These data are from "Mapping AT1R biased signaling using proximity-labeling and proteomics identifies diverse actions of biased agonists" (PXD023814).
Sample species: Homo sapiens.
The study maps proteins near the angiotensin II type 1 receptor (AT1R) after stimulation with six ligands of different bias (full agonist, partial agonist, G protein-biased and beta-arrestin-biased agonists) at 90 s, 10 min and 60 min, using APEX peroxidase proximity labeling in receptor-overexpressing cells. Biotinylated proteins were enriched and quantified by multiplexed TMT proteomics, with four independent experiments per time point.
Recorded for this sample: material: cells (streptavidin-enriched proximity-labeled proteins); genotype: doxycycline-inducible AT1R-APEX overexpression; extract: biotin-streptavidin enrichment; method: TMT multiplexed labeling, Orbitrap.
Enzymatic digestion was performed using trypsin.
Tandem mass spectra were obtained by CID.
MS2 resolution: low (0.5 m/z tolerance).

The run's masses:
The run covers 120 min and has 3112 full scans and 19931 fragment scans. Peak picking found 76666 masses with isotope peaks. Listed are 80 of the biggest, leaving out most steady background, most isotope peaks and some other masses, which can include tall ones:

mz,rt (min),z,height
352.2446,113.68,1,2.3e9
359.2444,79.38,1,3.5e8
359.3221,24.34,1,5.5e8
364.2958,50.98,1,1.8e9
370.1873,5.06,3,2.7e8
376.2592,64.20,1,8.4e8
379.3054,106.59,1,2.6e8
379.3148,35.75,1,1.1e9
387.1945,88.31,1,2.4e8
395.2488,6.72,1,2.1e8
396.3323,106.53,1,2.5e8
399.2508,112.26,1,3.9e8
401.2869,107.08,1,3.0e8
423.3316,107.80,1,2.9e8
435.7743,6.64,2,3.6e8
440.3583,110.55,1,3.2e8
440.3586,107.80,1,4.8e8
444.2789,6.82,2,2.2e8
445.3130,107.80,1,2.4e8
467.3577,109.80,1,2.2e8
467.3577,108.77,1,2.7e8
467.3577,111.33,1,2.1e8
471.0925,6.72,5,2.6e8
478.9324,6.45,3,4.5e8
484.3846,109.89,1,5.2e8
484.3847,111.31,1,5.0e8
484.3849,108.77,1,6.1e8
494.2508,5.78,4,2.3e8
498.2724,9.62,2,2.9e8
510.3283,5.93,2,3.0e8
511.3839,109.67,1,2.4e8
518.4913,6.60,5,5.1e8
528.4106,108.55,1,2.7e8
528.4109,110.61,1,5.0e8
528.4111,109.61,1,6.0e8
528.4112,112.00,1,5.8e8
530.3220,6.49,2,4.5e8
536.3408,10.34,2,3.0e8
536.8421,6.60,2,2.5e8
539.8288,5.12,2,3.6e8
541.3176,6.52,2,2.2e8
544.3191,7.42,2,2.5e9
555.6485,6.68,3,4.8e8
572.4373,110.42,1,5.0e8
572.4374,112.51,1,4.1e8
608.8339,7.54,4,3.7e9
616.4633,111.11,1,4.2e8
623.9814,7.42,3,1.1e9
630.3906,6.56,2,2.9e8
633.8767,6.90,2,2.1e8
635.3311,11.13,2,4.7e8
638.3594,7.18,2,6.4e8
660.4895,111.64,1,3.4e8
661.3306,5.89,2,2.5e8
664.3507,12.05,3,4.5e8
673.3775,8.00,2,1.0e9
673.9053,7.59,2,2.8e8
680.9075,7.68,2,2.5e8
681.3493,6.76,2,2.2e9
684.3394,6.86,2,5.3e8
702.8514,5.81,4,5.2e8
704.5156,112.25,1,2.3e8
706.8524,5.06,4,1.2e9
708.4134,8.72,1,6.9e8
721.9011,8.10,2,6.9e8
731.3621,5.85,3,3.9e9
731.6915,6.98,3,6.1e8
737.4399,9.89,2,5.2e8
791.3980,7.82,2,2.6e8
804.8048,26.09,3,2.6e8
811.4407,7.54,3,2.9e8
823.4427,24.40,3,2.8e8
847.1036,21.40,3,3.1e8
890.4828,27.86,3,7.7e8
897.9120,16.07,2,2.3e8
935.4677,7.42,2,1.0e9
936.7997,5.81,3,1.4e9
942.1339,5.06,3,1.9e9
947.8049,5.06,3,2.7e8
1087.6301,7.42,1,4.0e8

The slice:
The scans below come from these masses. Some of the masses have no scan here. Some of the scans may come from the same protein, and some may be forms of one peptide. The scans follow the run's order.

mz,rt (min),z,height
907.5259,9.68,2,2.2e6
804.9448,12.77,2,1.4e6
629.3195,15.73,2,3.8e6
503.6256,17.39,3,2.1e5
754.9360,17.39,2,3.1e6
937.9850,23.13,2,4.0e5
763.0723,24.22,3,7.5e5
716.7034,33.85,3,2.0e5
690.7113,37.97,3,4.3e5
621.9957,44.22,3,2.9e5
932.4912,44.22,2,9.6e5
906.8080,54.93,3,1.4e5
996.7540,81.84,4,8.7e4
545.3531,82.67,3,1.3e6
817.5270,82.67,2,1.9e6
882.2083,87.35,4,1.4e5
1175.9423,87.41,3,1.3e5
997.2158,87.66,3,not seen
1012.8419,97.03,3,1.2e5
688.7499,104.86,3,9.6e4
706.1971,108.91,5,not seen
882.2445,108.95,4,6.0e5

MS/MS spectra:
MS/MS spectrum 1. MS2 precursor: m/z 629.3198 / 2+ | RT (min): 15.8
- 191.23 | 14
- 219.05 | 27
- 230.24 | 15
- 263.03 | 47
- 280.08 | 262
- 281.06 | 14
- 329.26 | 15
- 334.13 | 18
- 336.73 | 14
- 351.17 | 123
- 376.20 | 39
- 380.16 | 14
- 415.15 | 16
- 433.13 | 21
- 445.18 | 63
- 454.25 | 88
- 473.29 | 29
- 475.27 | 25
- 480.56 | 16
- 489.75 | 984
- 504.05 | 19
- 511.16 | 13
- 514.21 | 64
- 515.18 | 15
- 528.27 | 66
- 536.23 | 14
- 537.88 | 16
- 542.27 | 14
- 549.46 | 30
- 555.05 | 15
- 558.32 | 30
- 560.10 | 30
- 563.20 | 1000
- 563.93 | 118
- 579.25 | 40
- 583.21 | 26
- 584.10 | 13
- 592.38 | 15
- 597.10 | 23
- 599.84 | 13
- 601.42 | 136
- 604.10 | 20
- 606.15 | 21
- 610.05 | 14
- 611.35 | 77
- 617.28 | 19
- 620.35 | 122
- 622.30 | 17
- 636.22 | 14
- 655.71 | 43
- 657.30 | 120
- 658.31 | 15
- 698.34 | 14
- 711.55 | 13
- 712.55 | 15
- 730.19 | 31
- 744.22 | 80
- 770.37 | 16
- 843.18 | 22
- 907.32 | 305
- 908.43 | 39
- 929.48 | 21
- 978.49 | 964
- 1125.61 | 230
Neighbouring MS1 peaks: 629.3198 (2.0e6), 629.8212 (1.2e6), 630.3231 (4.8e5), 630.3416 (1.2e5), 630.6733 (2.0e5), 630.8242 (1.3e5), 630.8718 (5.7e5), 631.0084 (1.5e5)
Assigned peaks:
280.08	y2
351.17	y3
514.21	y4
601.42	y5
730.19	y6
528.27	b3
657.30	b4
744.22	b5
907.32	b6
978.49	b7
1125.61	b8
263.03	y2-NH3
583.21	y5-H2O
620.35	parent-H2O^2
515.18	y4+i
584.10	y5-H2O+i
658.31	b4+i
908.43	b6+i
Possible identities:
1. [TMT6plex]-NALESYAFN [0.99]
Protein: Heat shock 70 kDa protein 1A (HSPA1A, P0DMV8) (or a close relative)

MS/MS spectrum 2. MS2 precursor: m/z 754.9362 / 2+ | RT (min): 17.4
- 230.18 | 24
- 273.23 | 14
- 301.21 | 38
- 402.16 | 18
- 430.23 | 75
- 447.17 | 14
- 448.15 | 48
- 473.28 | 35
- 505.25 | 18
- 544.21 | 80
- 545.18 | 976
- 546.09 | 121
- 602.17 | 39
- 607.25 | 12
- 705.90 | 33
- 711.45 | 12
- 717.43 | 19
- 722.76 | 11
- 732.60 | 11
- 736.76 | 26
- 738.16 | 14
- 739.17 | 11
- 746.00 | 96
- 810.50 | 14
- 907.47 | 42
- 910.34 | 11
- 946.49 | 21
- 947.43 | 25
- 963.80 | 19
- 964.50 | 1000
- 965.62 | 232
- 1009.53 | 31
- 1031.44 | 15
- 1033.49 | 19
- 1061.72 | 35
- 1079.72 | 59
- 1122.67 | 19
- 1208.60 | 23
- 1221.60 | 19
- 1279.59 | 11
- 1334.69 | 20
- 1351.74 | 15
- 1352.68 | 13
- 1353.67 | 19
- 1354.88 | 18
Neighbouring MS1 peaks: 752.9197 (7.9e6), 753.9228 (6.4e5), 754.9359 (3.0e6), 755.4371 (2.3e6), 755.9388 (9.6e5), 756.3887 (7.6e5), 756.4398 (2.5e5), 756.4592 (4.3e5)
Assigned peaks:
907.47	y9
964.50	y10
1079.72	y11
1208.60	y12
301.21	b1
430.23	b2
545.18	b3
602.17	b4
910.34	b8
1009.53	b9
1221.60	b11
1334.69	b12
946.49	y10-H2O
947.43	y10-NH3
746.00	parent-H2O^2
546.09	b3+i
965.62	y10+i
Possible identities:
1. [TMT6plex]-AEN[Deamidated]GPGPGVLVLR [0.98]
Protein: Insulin-like growth factor 1 receptor (IGF1R, P08069)

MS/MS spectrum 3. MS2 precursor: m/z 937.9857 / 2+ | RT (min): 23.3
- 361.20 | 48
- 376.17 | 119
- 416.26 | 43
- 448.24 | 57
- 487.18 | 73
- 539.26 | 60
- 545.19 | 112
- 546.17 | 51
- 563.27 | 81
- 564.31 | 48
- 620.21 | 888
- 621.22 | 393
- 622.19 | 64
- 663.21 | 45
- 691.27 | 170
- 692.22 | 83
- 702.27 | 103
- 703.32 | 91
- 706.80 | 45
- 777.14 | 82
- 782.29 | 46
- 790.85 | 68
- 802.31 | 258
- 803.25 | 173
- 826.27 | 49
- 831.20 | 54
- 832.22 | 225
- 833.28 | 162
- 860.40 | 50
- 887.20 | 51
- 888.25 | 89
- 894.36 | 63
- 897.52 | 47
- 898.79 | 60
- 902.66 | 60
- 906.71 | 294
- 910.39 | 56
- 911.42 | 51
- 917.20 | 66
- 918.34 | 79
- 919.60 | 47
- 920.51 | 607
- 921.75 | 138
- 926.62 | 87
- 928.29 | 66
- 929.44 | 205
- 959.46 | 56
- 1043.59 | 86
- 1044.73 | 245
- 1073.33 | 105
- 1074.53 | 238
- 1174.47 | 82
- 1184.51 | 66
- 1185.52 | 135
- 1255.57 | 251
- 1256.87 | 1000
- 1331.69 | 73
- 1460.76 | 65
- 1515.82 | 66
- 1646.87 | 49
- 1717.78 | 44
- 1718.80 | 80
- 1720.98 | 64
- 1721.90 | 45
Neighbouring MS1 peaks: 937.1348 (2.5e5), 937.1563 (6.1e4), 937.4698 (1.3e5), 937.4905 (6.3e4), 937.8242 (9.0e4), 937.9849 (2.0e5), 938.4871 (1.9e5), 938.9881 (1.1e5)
Assigned peaks:
376.17	y1
539.26	y2
702.27	y3
1043.59	y6
1255.57	y8
361.20	b1
448.24	b2
620.21	b4
832.22	b6
487.18	b3-H2O
621.22	b4+i
Possible identities:
1. [TMT6plex]-MSGDPDVLEYYK[TMT6plex] [0.99]
Protein: GRB2-associated-binding protein 2 (GAB2, Q9UQC2)

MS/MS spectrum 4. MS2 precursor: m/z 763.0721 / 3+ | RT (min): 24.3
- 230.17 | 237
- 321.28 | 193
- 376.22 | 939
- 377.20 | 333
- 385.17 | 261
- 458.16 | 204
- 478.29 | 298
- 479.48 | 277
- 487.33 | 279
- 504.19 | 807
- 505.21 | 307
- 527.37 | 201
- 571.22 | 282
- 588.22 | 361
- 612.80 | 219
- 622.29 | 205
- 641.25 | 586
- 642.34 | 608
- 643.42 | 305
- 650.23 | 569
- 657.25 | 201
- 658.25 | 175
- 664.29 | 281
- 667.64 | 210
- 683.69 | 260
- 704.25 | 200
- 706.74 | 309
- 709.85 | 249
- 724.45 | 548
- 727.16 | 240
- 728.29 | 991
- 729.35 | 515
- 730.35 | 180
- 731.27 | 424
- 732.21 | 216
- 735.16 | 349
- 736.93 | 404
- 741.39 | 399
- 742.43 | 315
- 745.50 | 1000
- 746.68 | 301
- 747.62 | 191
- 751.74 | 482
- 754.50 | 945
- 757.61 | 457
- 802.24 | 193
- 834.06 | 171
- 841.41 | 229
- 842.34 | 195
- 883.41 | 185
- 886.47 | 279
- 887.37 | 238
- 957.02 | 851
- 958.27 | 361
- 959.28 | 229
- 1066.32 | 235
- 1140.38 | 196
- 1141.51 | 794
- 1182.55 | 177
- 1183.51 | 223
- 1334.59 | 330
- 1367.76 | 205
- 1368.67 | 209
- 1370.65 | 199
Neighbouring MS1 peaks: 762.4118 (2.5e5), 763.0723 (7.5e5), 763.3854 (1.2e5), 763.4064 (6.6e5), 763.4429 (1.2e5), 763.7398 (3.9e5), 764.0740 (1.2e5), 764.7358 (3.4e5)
Assigned peaks:
376.22	y1
504.19	y2
641.25	y3
321.28	y3^2
728.29	y4
841.41	y5
458.16	b2
642.34	b4
886.47	b6
667.64	b10^2
883.41	b14-H2O^2
377.20	y1+i
505.21	y2+i
643.42	b4+i
729.35	y4+i
Possible identities:
1. [TMT6plex]-VEALDEAC[Carbamidomethyl]TDLLSHQK[TMT6plex] [0.99]
Protein: Phosphorylase b kinase regulatory subunit alpha, skeletal muscle isoform (PHKA1, P46020)

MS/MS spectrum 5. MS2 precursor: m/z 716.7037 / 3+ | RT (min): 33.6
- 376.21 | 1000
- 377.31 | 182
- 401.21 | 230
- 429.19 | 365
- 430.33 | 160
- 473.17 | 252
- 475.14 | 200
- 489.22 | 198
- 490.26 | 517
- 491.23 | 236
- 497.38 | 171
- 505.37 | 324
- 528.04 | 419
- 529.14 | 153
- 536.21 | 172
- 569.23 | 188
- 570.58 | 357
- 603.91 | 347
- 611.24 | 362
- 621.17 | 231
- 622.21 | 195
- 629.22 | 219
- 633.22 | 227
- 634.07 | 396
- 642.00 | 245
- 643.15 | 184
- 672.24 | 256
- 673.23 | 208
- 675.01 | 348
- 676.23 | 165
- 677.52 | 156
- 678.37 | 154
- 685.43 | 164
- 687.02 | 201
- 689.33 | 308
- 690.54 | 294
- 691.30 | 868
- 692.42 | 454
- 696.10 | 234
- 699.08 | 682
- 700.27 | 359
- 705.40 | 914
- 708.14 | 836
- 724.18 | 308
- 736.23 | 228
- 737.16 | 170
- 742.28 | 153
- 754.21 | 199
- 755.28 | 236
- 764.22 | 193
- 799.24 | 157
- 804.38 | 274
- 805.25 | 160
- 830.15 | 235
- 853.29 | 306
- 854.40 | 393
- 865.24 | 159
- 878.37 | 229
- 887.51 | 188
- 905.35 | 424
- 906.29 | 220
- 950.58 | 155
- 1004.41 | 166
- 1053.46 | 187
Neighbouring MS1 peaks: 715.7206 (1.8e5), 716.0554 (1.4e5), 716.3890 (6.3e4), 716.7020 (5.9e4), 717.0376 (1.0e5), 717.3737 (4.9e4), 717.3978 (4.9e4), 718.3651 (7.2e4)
Assigned peaks:
376.21	y1
490.26	y2
621.17	y3
736.23	y4
865.24	y5
853.29	b5
1053.46	b7
830.15	b12^2
754.21	b4 or y11^2
377.31	y1+i
Possible identities:
1. [TMT6plex]-TFYLVAETEEDMNK[TMT6plex] [0.95]
Protein: GRB2-associated-binding protein 2 (GAB2, Q9UQC2)

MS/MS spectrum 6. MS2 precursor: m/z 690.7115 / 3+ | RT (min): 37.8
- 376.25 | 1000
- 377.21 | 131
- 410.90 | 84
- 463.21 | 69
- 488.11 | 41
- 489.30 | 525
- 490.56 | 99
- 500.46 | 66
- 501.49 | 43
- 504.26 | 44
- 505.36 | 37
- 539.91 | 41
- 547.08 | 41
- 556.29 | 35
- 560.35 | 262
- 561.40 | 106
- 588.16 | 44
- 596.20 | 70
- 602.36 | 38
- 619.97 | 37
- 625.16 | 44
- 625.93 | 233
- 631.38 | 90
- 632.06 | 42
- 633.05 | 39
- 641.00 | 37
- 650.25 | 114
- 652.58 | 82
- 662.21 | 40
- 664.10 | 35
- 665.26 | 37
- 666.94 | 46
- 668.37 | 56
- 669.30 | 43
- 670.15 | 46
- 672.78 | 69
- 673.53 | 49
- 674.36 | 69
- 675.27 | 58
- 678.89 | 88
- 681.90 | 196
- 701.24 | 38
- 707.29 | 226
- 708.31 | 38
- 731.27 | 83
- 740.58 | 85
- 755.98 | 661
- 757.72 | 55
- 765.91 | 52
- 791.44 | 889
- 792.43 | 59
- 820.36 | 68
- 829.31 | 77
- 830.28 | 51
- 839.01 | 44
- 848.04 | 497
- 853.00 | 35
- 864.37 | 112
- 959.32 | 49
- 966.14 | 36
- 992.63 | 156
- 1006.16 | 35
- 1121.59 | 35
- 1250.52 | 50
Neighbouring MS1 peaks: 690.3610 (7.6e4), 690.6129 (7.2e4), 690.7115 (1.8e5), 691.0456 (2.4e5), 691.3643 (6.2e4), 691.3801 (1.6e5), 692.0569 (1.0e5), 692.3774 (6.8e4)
Assigned peaks:
376.25	y1
489.30	y2
560.35	y3
707.29	y4
410.90	y5^2
539.91	y7^2
650.25	b3
864.37	b5
1121.59	b7
1250.52	b8
625.93	b8^2
755.98	b10^2
791.44	b11^2
848.04	b12^2
504.26	b2-NH3
377.21	y1+i
708.31	y4+i
Possible identities:
1. [TMT6plex]-QYETLQEELM[Oxidation]ALK[TMT6plex] [0.99]
Protein: Keratin, type I cytoskeletal 9 (KRT9, P35527) (or a close relative), a common contaminant

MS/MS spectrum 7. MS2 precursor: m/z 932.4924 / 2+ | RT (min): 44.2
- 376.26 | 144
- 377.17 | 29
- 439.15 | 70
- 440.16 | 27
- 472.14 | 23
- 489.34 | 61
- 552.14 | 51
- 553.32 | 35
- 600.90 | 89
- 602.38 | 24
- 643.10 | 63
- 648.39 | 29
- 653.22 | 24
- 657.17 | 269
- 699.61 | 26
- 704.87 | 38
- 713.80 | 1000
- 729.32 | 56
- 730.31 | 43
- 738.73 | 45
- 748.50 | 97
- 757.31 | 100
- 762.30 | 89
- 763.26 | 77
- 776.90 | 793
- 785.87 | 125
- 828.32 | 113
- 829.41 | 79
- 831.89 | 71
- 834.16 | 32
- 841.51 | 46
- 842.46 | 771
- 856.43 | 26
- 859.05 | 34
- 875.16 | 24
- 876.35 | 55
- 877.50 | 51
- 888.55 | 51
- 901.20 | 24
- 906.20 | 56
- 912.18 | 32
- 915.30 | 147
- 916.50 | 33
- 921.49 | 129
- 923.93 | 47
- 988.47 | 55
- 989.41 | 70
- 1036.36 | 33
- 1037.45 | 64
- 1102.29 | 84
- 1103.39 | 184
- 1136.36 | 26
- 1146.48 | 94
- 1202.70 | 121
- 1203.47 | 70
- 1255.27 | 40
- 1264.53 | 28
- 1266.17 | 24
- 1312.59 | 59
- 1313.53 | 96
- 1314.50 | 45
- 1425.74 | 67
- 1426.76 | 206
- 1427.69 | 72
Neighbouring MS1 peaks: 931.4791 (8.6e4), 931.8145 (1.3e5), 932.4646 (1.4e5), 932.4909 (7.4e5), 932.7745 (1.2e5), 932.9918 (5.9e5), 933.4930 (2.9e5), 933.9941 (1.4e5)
Assigned peaks:
439.15	y4
552.14	y5
762.30	y7
876.35	y8
1036.36	y9
472.14	b2
600.90	b3
729.32	b4
828.32	b5
988.47	b6
1102.29	b7
1312.59	b9
1425.74	b10
440.16	y4+i
Possible identities:
1. [TMT6plex]-ELEQVC[Carbamidomethyl]NPIISGLY [0.90]
Protein: Heat shock 70 kDa protein 1A (HSPA1A, P0DMV8)

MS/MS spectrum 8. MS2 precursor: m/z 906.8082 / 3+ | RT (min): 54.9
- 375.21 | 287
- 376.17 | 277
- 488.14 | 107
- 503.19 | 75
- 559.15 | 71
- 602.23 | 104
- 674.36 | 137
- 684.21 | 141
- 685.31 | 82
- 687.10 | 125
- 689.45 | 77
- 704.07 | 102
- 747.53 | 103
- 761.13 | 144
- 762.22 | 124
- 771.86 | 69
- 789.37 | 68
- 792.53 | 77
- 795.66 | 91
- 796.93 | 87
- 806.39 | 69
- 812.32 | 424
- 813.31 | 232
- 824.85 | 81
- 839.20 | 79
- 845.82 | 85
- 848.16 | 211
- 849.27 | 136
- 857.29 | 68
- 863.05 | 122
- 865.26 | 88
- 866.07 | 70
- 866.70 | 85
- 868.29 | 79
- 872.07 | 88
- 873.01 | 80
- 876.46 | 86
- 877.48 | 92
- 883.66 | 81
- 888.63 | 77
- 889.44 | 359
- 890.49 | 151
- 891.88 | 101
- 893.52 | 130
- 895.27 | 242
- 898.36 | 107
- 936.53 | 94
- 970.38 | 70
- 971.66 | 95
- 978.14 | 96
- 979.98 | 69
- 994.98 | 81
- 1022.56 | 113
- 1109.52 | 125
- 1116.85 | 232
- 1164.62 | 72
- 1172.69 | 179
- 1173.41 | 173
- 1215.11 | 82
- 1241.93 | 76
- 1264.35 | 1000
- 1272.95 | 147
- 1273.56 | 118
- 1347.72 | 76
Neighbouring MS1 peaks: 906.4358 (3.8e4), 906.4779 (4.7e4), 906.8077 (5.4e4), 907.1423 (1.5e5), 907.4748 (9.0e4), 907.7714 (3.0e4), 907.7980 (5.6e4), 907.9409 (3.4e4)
Assigned peaks:
375.21	y3
488.14	y4
559.15	y5
674.36	y6
761.13	y7
848.16	y8
684.21	b4
812.32	b5
1022.56	b7
1109.52	b8
1172.69	b19^2
1272.95	b21^2
970.38	b15-H2O^2
685.31	b4+i
813.31	b5+i
849.27	y8+i
Possible identities:
1. [TMT6plex]-LDIIQPLSETC[Carbamidomethyl]EEISSDALTVR [0.90]
Protein: Vacuolar protein sorting-associated protein 41 homolog (VPS41, P49754)

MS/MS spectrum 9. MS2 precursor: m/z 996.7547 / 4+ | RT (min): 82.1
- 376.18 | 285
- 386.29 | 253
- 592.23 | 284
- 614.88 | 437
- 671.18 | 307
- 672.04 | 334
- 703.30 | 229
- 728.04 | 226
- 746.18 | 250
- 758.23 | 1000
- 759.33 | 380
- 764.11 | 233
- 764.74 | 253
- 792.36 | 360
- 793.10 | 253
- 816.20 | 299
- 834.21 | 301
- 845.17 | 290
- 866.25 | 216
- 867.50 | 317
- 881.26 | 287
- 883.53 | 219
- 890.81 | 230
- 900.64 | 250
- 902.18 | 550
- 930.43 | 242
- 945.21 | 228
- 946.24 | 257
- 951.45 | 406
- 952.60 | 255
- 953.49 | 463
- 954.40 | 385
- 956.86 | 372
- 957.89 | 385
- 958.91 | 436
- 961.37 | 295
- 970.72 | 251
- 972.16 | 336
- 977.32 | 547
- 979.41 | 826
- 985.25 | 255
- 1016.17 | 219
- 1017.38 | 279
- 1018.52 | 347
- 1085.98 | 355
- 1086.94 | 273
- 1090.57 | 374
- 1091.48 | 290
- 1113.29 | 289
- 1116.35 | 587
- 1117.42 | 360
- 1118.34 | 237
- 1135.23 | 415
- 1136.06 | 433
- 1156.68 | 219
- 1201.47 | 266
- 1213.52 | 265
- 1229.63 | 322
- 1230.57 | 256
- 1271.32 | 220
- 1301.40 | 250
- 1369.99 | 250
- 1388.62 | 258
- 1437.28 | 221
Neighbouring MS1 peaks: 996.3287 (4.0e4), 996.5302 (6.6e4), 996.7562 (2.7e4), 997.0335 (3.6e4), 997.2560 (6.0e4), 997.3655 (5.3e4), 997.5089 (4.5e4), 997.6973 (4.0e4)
Assigned peaks:
703.30	y5
902.18	y7
1017.38	y8
1116.35	y9
1229.63	y10
972.16	y17^2
1201.47	y21^2
977.32	b7
614.88	b9^2
671.18	b10^2
728.04	b11^2
792.36	b12^2
900.64	b14^2
956.86	b15^2
1085.98	b17^2
1135.23	b18^2
1117.42	y9+i
1230.57	y10+i
Possible identities:
1. [TMT6plex]-EVAETSMHNLLETDIEQVSQLSALVDAQLDYHR [0.99]
Protein: Endophilin-A2 (SH3GL1, Q99961)

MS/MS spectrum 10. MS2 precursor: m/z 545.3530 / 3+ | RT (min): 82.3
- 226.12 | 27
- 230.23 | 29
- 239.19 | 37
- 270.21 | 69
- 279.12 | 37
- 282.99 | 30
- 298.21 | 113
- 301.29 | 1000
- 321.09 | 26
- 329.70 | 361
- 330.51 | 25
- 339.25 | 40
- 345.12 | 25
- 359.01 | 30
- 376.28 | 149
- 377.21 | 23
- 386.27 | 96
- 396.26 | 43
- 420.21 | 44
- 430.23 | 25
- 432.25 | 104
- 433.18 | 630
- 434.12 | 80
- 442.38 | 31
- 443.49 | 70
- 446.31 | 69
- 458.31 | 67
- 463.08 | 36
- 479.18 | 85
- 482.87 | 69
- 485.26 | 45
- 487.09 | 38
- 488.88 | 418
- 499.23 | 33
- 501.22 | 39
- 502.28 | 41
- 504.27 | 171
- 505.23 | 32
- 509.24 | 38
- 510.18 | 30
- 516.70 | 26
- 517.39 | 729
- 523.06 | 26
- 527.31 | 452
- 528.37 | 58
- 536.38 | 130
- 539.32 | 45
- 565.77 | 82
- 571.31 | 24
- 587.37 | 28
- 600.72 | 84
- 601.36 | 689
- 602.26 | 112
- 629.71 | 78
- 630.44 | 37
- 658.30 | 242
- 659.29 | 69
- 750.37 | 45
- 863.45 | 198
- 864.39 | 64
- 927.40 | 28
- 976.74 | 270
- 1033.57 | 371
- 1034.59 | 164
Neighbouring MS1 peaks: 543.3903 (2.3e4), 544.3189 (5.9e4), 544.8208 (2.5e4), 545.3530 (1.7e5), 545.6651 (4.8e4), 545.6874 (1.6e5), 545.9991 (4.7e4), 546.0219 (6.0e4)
Assigned peaks:
376.28	y1
433.18	y2
504.27	y3
601.36	y4
301.29	y4^2
658.30	y5
329.70	y5^2
386.27	y6^2
499.23	y8^2
750.37	b4
863.45	b5
432.25	b5^2
488.88	b6^2
1033.57	b7
517.39	b7^2
565.77	b8^2
434.12	y2+i
505.23	y3+i
602.26	y4+i
659.29	y5+i
864.39	b5+i
1034.59	b7+i
Possible identities:
1. [TMT6plex]-FLFLLLGPAGK[TMT6plex] [0.99]
Protein: Sodium bicarbonate cotransporter 3 (SLC4A7, Q9Y6M7)

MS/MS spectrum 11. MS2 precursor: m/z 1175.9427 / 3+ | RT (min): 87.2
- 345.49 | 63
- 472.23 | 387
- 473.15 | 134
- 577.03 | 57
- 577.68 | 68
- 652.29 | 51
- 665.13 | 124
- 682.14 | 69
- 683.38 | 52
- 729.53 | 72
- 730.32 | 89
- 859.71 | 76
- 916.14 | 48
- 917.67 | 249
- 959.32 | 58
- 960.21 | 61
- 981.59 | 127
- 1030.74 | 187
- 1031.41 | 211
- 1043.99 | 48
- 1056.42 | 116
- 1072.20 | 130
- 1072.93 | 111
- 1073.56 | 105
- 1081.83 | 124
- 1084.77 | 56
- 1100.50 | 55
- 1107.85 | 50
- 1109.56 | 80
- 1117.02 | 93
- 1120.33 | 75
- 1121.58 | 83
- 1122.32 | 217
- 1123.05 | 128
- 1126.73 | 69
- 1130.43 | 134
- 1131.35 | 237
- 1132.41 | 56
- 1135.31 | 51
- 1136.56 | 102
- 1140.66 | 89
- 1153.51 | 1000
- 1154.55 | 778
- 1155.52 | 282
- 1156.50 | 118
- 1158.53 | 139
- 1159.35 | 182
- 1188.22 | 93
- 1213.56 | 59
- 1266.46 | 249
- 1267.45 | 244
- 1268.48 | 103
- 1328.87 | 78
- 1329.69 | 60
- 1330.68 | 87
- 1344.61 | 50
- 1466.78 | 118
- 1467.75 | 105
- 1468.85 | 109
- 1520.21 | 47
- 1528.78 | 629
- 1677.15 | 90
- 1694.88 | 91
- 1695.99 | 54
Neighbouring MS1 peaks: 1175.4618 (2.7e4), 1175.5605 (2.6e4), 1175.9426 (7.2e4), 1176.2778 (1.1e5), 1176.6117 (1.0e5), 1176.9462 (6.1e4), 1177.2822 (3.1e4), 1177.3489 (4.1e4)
Assigned peaks:
472.23	y4
959.32	y8
1056.42	y9
1153.51	y10
1266.46	y11
1466.78	y13
730.32	b4
1100.50	b8
665.13	b10^2
729.53	b11^2
1030.74	b16^2
1130.43	b18^2
1136.56	y10-NH3
1072.20	b17-H2O^2
1121.58	b18-H2O^2
473.15	y4+i
1154.55	y10+i
1267.45	y11+i
1467.75	y13+i
Possible identities:
1. [TMT6plex]-DRNDLLSGIDEFLDQVTVLPPGEWDPSIR [0.99]
Protein: Sodium bicarbonate cotransporter 3 (SLC4A7, Q9Y6M7)

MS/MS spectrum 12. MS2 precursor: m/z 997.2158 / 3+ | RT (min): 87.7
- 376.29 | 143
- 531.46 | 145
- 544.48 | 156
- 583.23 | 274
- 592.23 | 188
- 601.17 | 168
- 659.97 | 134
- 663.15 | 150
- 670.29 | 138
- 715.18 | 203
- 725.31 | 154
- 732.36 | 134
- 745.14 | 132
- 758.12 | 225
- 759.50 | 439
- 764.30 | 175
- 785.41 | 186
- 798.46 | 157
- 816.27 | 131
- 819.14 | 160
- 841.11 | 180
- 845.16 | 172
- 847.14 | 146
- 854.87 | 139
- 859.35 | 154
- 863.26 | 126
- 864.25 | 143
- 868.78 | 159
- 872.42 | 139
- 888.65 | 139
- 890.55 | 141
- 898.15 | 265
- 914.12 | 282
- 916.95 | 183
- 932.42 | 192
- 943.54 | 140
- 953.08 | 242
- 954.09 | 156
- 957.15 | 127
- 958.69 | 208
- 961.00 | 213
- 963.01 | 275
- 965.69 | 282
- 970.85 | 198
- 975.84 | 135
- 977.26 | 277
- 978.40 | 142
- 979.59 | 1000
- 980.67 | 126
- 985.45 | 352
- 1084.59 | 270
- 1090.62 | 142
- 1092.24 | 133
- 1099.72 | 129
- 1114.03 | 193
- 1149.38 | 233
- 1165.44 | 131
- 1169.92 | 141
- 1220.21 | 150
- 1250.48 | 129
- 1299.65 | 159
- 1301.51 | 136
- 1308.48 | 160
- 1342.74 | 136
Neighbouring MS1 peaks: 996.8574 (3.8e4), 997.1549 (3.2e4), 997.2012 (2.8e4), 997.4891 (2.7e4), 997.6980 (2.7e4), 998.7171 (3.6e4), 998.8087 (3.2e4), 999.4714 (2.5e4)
Assigned peaks:
376.29	y1
592.23	y3
663.15	y4
764.30	y5
863.26	y6
977.26	y7
1090.62	y8
978.40	y7+i
Possible identities:
1. [TMT6plex]-GVPQIEVTFDIDANGILNVTATDK[TMT6plex] at M+1 [0.65]
2. [TMT6plex]-GVPQ[Deamidated]IEVTFDIDANGILNVTATDK[TMT6plex] [0.10]
3. [TMT6plex]-GVPQIEVTFDIDAN[Deamidated]GILNVTATDK[TMT6plex] [0.05]
4. anything else [0.20]
Protein: Heat shock 70 kDa protein 1A (HSPA1A, P0DMV8) (or a close relative), if the peptide is right

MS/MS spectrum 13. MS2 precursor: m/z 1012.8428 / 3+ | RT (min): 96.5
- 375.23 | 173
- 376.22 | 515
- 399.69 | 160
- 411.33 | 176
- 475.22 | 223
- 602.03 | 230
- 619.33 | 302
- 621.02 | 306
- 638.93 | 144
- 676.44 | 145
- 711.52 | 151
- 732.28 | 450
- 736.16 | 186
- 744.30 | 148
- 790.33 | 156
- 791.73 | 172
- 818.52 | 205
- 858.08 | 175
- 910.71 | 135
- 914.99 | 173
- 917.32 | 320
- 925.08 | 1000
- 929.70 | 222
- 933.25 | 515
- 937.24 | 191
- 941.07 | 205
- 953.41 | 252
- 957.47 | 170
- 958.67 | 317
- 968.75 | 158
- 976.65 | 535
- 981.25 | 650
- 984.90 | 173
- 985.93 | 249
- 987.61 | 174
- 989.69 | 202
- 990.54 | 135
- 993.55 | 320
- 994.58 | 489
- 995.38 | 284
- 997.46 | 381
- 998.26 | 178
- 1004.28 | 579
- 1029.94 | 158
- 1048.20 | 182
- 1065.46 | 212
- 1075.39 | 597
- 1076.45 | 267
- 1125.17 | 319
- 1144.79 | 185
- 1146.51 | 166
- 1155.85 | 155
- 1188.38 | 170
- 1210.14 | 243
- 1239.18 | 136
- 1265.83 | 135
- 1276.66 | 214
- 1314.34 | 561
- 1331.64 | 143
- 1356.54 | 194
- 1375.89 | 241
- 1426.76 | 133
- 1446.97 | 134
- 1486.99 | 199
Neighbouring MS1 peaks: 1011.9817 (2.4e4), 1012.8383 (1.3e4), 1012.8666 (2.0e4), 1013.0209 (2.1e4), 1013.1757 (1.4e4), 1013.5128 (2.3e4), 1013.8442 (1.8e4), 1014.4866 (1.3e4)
Assigned peaks:
375.23	y3
619.33	y5
732.28	y6
917.32	y8
1004.28	y9
1075.39	y10
1188.38	y11
1276.66	b10
925.08	b15^2
981.25	b16^2
1331.64	b23^2
1076.45	y10+i
Possible identities:
1. [TMT6plex]-ASTLDEIADMVLDNMIASGQLDESIR [0.90]
Protein: Sodium bicarbonate cotransporter 3 (SLC4A7, Q9Y6M7)

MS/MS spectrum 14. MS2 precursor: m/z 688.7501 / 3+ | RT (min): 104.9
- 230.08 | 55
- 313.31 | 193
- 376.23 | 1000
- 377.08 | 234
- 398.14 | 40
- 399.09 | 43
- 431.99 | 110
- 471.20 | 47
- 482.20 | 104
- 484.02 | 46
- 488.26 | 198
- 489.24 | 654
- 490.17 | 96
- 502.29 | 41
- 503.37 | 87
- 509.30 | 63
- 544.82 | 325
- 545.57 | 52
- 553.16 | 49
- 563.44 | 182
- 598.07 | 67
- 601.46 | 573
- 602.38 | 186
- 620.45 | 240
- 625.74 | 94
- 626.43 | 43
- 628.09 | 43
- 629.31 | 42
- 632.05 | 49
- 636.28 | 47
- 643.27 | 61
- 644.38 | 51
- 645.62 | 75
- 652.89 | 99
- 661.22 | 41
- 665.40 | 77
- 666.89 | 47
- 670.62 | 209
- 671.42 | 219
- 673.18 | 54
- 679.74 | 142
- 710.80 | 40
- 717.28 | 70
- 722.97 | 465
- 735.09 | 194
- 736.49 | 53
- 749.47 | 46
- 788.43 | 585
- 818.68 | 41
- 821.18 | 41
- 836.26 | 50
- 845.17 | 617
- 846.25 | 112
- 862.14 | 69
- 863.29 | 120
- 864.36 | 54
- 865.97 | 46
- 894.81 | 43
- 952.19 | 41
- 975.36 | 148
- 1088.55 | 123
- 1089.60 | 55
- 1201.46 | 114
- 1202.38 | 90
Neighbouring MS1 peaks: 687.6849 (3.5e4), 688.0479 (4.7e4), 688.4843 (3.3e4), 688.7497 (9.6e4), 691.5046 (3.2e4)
Assigned peaks:
376.23	y1
489.24	y2
620.45	y3
735.09	y4
863.29	y5
749.47	b4
975.36	b6
488.26	b6^2
1088.55	b7
544.82	b7^2
1201.46	b8
601.46	b8^2
665.40	b9^2
722.97	b10^2
788.43	b11^2
845.17	b12^2
471.20	y2-H2O
717.28	y4-H2O
431.99	y5^2 or b5^2
490.17	y2+i
864.36	y5+i
1202.38	b8+i
Possible identities:
1. [TMT6plex]-FPQFILLLQDMLK[TMT6plex] [0.99]
Protein: Rho guanine nucleotide exchange factor 10-like protein (ARHGEF10L, Q9HCE6) (or a close relative)

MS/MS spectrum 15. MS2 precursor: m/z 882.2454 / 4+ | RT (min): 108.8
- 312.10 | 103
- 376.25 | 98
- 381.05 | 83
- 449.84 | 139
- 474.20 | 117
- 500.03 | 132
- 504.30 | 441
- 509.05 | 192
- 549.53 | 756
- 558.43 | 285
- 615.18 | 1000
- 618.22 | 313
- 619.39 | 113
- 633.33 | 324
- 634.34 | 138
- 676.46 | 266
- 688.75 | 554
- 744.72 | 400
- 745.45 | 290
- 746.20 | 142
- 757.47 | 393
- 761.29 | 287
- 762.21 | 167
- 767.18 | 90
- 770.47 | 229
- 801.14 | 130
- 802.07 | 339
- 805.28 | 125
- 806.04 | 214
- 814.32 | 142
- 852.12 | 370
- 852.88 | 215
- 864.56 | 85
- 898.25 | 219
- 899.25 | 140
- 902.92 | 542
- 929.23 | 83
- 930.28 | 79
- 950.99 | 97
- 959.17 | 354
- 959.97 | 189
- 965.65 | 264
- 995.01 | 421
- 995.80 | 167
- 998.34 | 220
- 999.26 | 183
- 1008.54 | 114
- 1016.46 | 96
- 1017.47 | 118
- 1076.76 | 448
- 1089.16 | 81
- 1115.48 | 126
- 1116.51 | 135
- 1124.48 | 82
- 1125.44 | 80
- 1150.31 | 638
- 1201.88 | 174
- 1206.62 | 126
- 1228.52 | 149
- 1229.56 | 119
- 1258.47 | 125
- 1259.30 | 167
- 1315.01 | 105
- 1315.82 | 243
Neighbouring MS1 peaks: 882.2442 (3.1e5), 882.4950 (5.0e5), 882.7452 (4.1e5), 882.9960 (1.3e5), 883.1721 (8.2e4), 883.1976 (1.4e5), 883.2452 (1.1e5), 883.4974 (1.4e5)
Assigned peaks:
376.25	y1
504.30	y3
633.33	y4
761.29	y5
898.25	y6
449.84	y6^2
1124.48	y8
676.46	y10^2
852.12	y13^2
902.92	y14^2
959.17	y15^2
995.01	y16^2
1206.62	y19^2
474.20	b2
618.22	b4
814.32	b6
929.23	b7
1016.46	b8
1115.48	b9
1228.52	b10
1201.88	b20^2
1258.47	b21^2
1315.01	b22^2
998.34	b8-H2O
619.39	b4+i
634.34	y4+i
762.21	y5+i
899.25	y6+i
1229.56	b10+i
Possible identities:
1. [TMT6plex]-MLGSPVDSVLFYAITTLHNLLLHQEGAK[TMT6plex] [0.99]
Protein: Catenin beta-1 (CTNNB1, P35222)

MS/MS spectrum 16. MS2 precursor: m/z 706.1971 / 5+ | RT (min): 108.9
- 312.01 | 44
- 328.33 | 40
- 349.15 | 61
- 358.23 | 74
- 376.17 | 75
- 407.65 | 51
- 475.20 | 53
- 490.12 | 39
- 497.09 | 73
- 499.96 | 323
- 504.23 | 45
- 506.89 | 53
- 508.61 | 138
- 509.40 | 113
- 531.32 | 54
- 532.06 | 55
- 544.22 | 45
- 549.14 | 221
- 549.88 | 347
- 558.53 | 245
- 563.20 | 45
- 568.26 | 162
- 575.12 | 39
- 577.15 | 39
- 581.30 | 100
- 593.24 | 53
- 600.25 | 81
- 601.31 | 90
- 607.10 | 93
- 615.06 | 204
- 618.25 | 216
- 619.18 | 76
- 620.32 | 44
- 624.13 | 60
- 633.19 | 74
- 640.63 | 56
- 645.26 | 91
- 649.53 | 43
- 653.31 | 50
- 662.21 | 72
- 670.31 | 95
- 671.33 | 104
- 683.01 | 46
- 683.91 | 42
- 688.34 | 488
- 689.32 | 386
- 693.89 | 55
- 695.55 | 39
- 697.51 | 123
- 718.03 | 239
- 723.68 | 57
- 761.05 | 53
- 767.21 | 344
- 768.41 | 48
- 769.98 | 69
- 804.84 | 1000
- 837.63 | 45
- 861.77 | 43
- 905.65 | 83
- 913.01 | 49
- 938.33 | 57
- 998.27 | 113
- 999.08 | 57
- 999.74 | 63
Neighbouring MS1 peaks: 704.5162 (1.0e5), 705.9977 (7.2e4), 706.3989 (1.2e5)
Assigned peaks:
376.17	y1
504.23	y3
718.03	y17^3
767.21	y18^3
804.84	y19^3
531.32	b3
618.25	b4
558.53	b9^2
615.06	b10^2
688.34	b11^2
600.25	b4-H2O
697.51	b5-H2O
619.18	b4+i
Possible identities:
1. [TMT6plex]-MLGSPVDSVLFYAITTLHNLLLHQEGAK[TMT6plex] at M+1 [0.95]
Protein: Catenin beta-1 (CTNNB1, P35222)

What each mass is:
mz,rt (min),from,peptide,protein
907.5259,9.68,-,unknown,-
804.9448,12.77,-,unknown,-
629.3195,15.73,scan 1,[TMT6plex]-NALESYAFN,HSPA1A (or a close relative)
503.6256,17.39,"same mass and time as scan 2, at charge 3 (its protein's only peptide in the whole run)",[TMT6plex]-AEN[Deamidated]GPGPGVLVLR,IGF1R (rests on one peptide)
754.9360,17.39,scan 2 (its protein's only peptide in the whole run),[TMT6plex]-AEN[Deamidated]GPGPGVLVLR,IGF1R (rests on one peptide)
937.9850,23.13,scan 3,[TMT6plex]-MSGDPDVLEYYK[TMT6plex],GAB2
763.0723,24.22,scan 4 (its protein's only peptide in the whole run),[TMT6plex]-VEALDEAC[Carbamidomethyl]TDLLSHQK[TMT6plex],PHKA1 (rests on one peptide)
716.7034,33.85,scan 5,[TMT6plex]-TFYLVAETEEDMNK[TMT6plex],GAB2
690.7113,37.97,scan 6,[TMT6plex]-QYETLQEELM[Oxidation]ALK[TMT6plex],"KRT9 (or a close relative), a contaminant"
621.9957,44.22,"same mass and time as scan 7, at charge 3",[TMT6plex]-ELEQVC[Carbamidomethyl]NPIISGLY,HSPA1A
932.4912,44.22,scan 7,[TMT6plex]-ELEQVC[Carbamidomethyl]NPIISGLY,HSPA1A
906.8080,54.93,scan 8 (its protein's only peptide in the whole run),[TMT6plex]-LDIIQPLSETC[Carbamidomethyl]EEISSDALTVR,VPS41 (rests on one peptide)
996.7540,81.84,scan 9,[TMT6plex]-EVAETSMHNLLETDIEQVSQLSALVDAQLDYHR,SH3GL1
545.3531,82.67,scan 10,[TMT6plex]-FLFLLLGPAGK[TMT6plex],SLC4A7
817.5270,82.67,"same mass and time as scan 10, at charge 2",[TMT6plex]-FLFLLLGPAGK[TMT6plex],SLC4A7
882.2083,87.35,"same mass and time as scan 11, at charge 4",[TMT6plex]-DRNDLLSGIDEFLDQVTVLPPGEWDPSIR,SLC4A7
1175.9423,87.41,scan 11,[TMT6plex]-DRNDLLSGIDEFLDQVTVLPPGEWDPSIR,SLC4A7
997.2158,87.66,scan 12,[TMT6plex]-GVPQIEVTFDIDANGILNVTATDK[TMT6plex] at M+1 (uncertain),"HSPA1A (or a close relative), if the peptide is right"
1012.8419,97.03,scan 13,[TMT6plex]-ASTLDEIADMVLDNMIASGQLDESIR,SLC4A7
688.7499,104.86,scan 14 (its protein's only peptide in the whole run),[TMT6plex]-FPQFILLLQDMLK[TMT6plex],ARHGEF10L (or a close relative) (rests on one peptide)
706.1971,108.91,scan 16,[TMT6plex]-MLGSPVDSVLFYAITTLHNLLLHQEGAK[TMT6plex] at M+1,CTNNB1
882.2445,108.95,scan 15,[TMT6plex]-MLGSPVDSVLFYAITTLHNLLLHQEGAK[TMT6plex],CTNNB1

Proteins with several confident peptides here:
- Scans 1 and 7: 2 peptides of Heat shock 70 kDa protein 1A (HSPA1A, P0DMV8). These scans cover residues 540-548 and 598-611 of its 641 residues. 1 of the peptides could also come from a close relative. Scan 12 may belong here too.
- Scans 3 and 5: 2 peptides of GRB2-associated-binding protein 2 (GAB2, Q9UQC2). These scans cover residues 39-50 and 94-107 of its 676 residues.
- Scans 10, 11 and 13: 3 peptides of Sodium bicarbonate cotransporter 3 (SLC4A7, Q9Y6M7). These scans cover residues 180-205, 467-477 and 506-534 of its 1214 residues.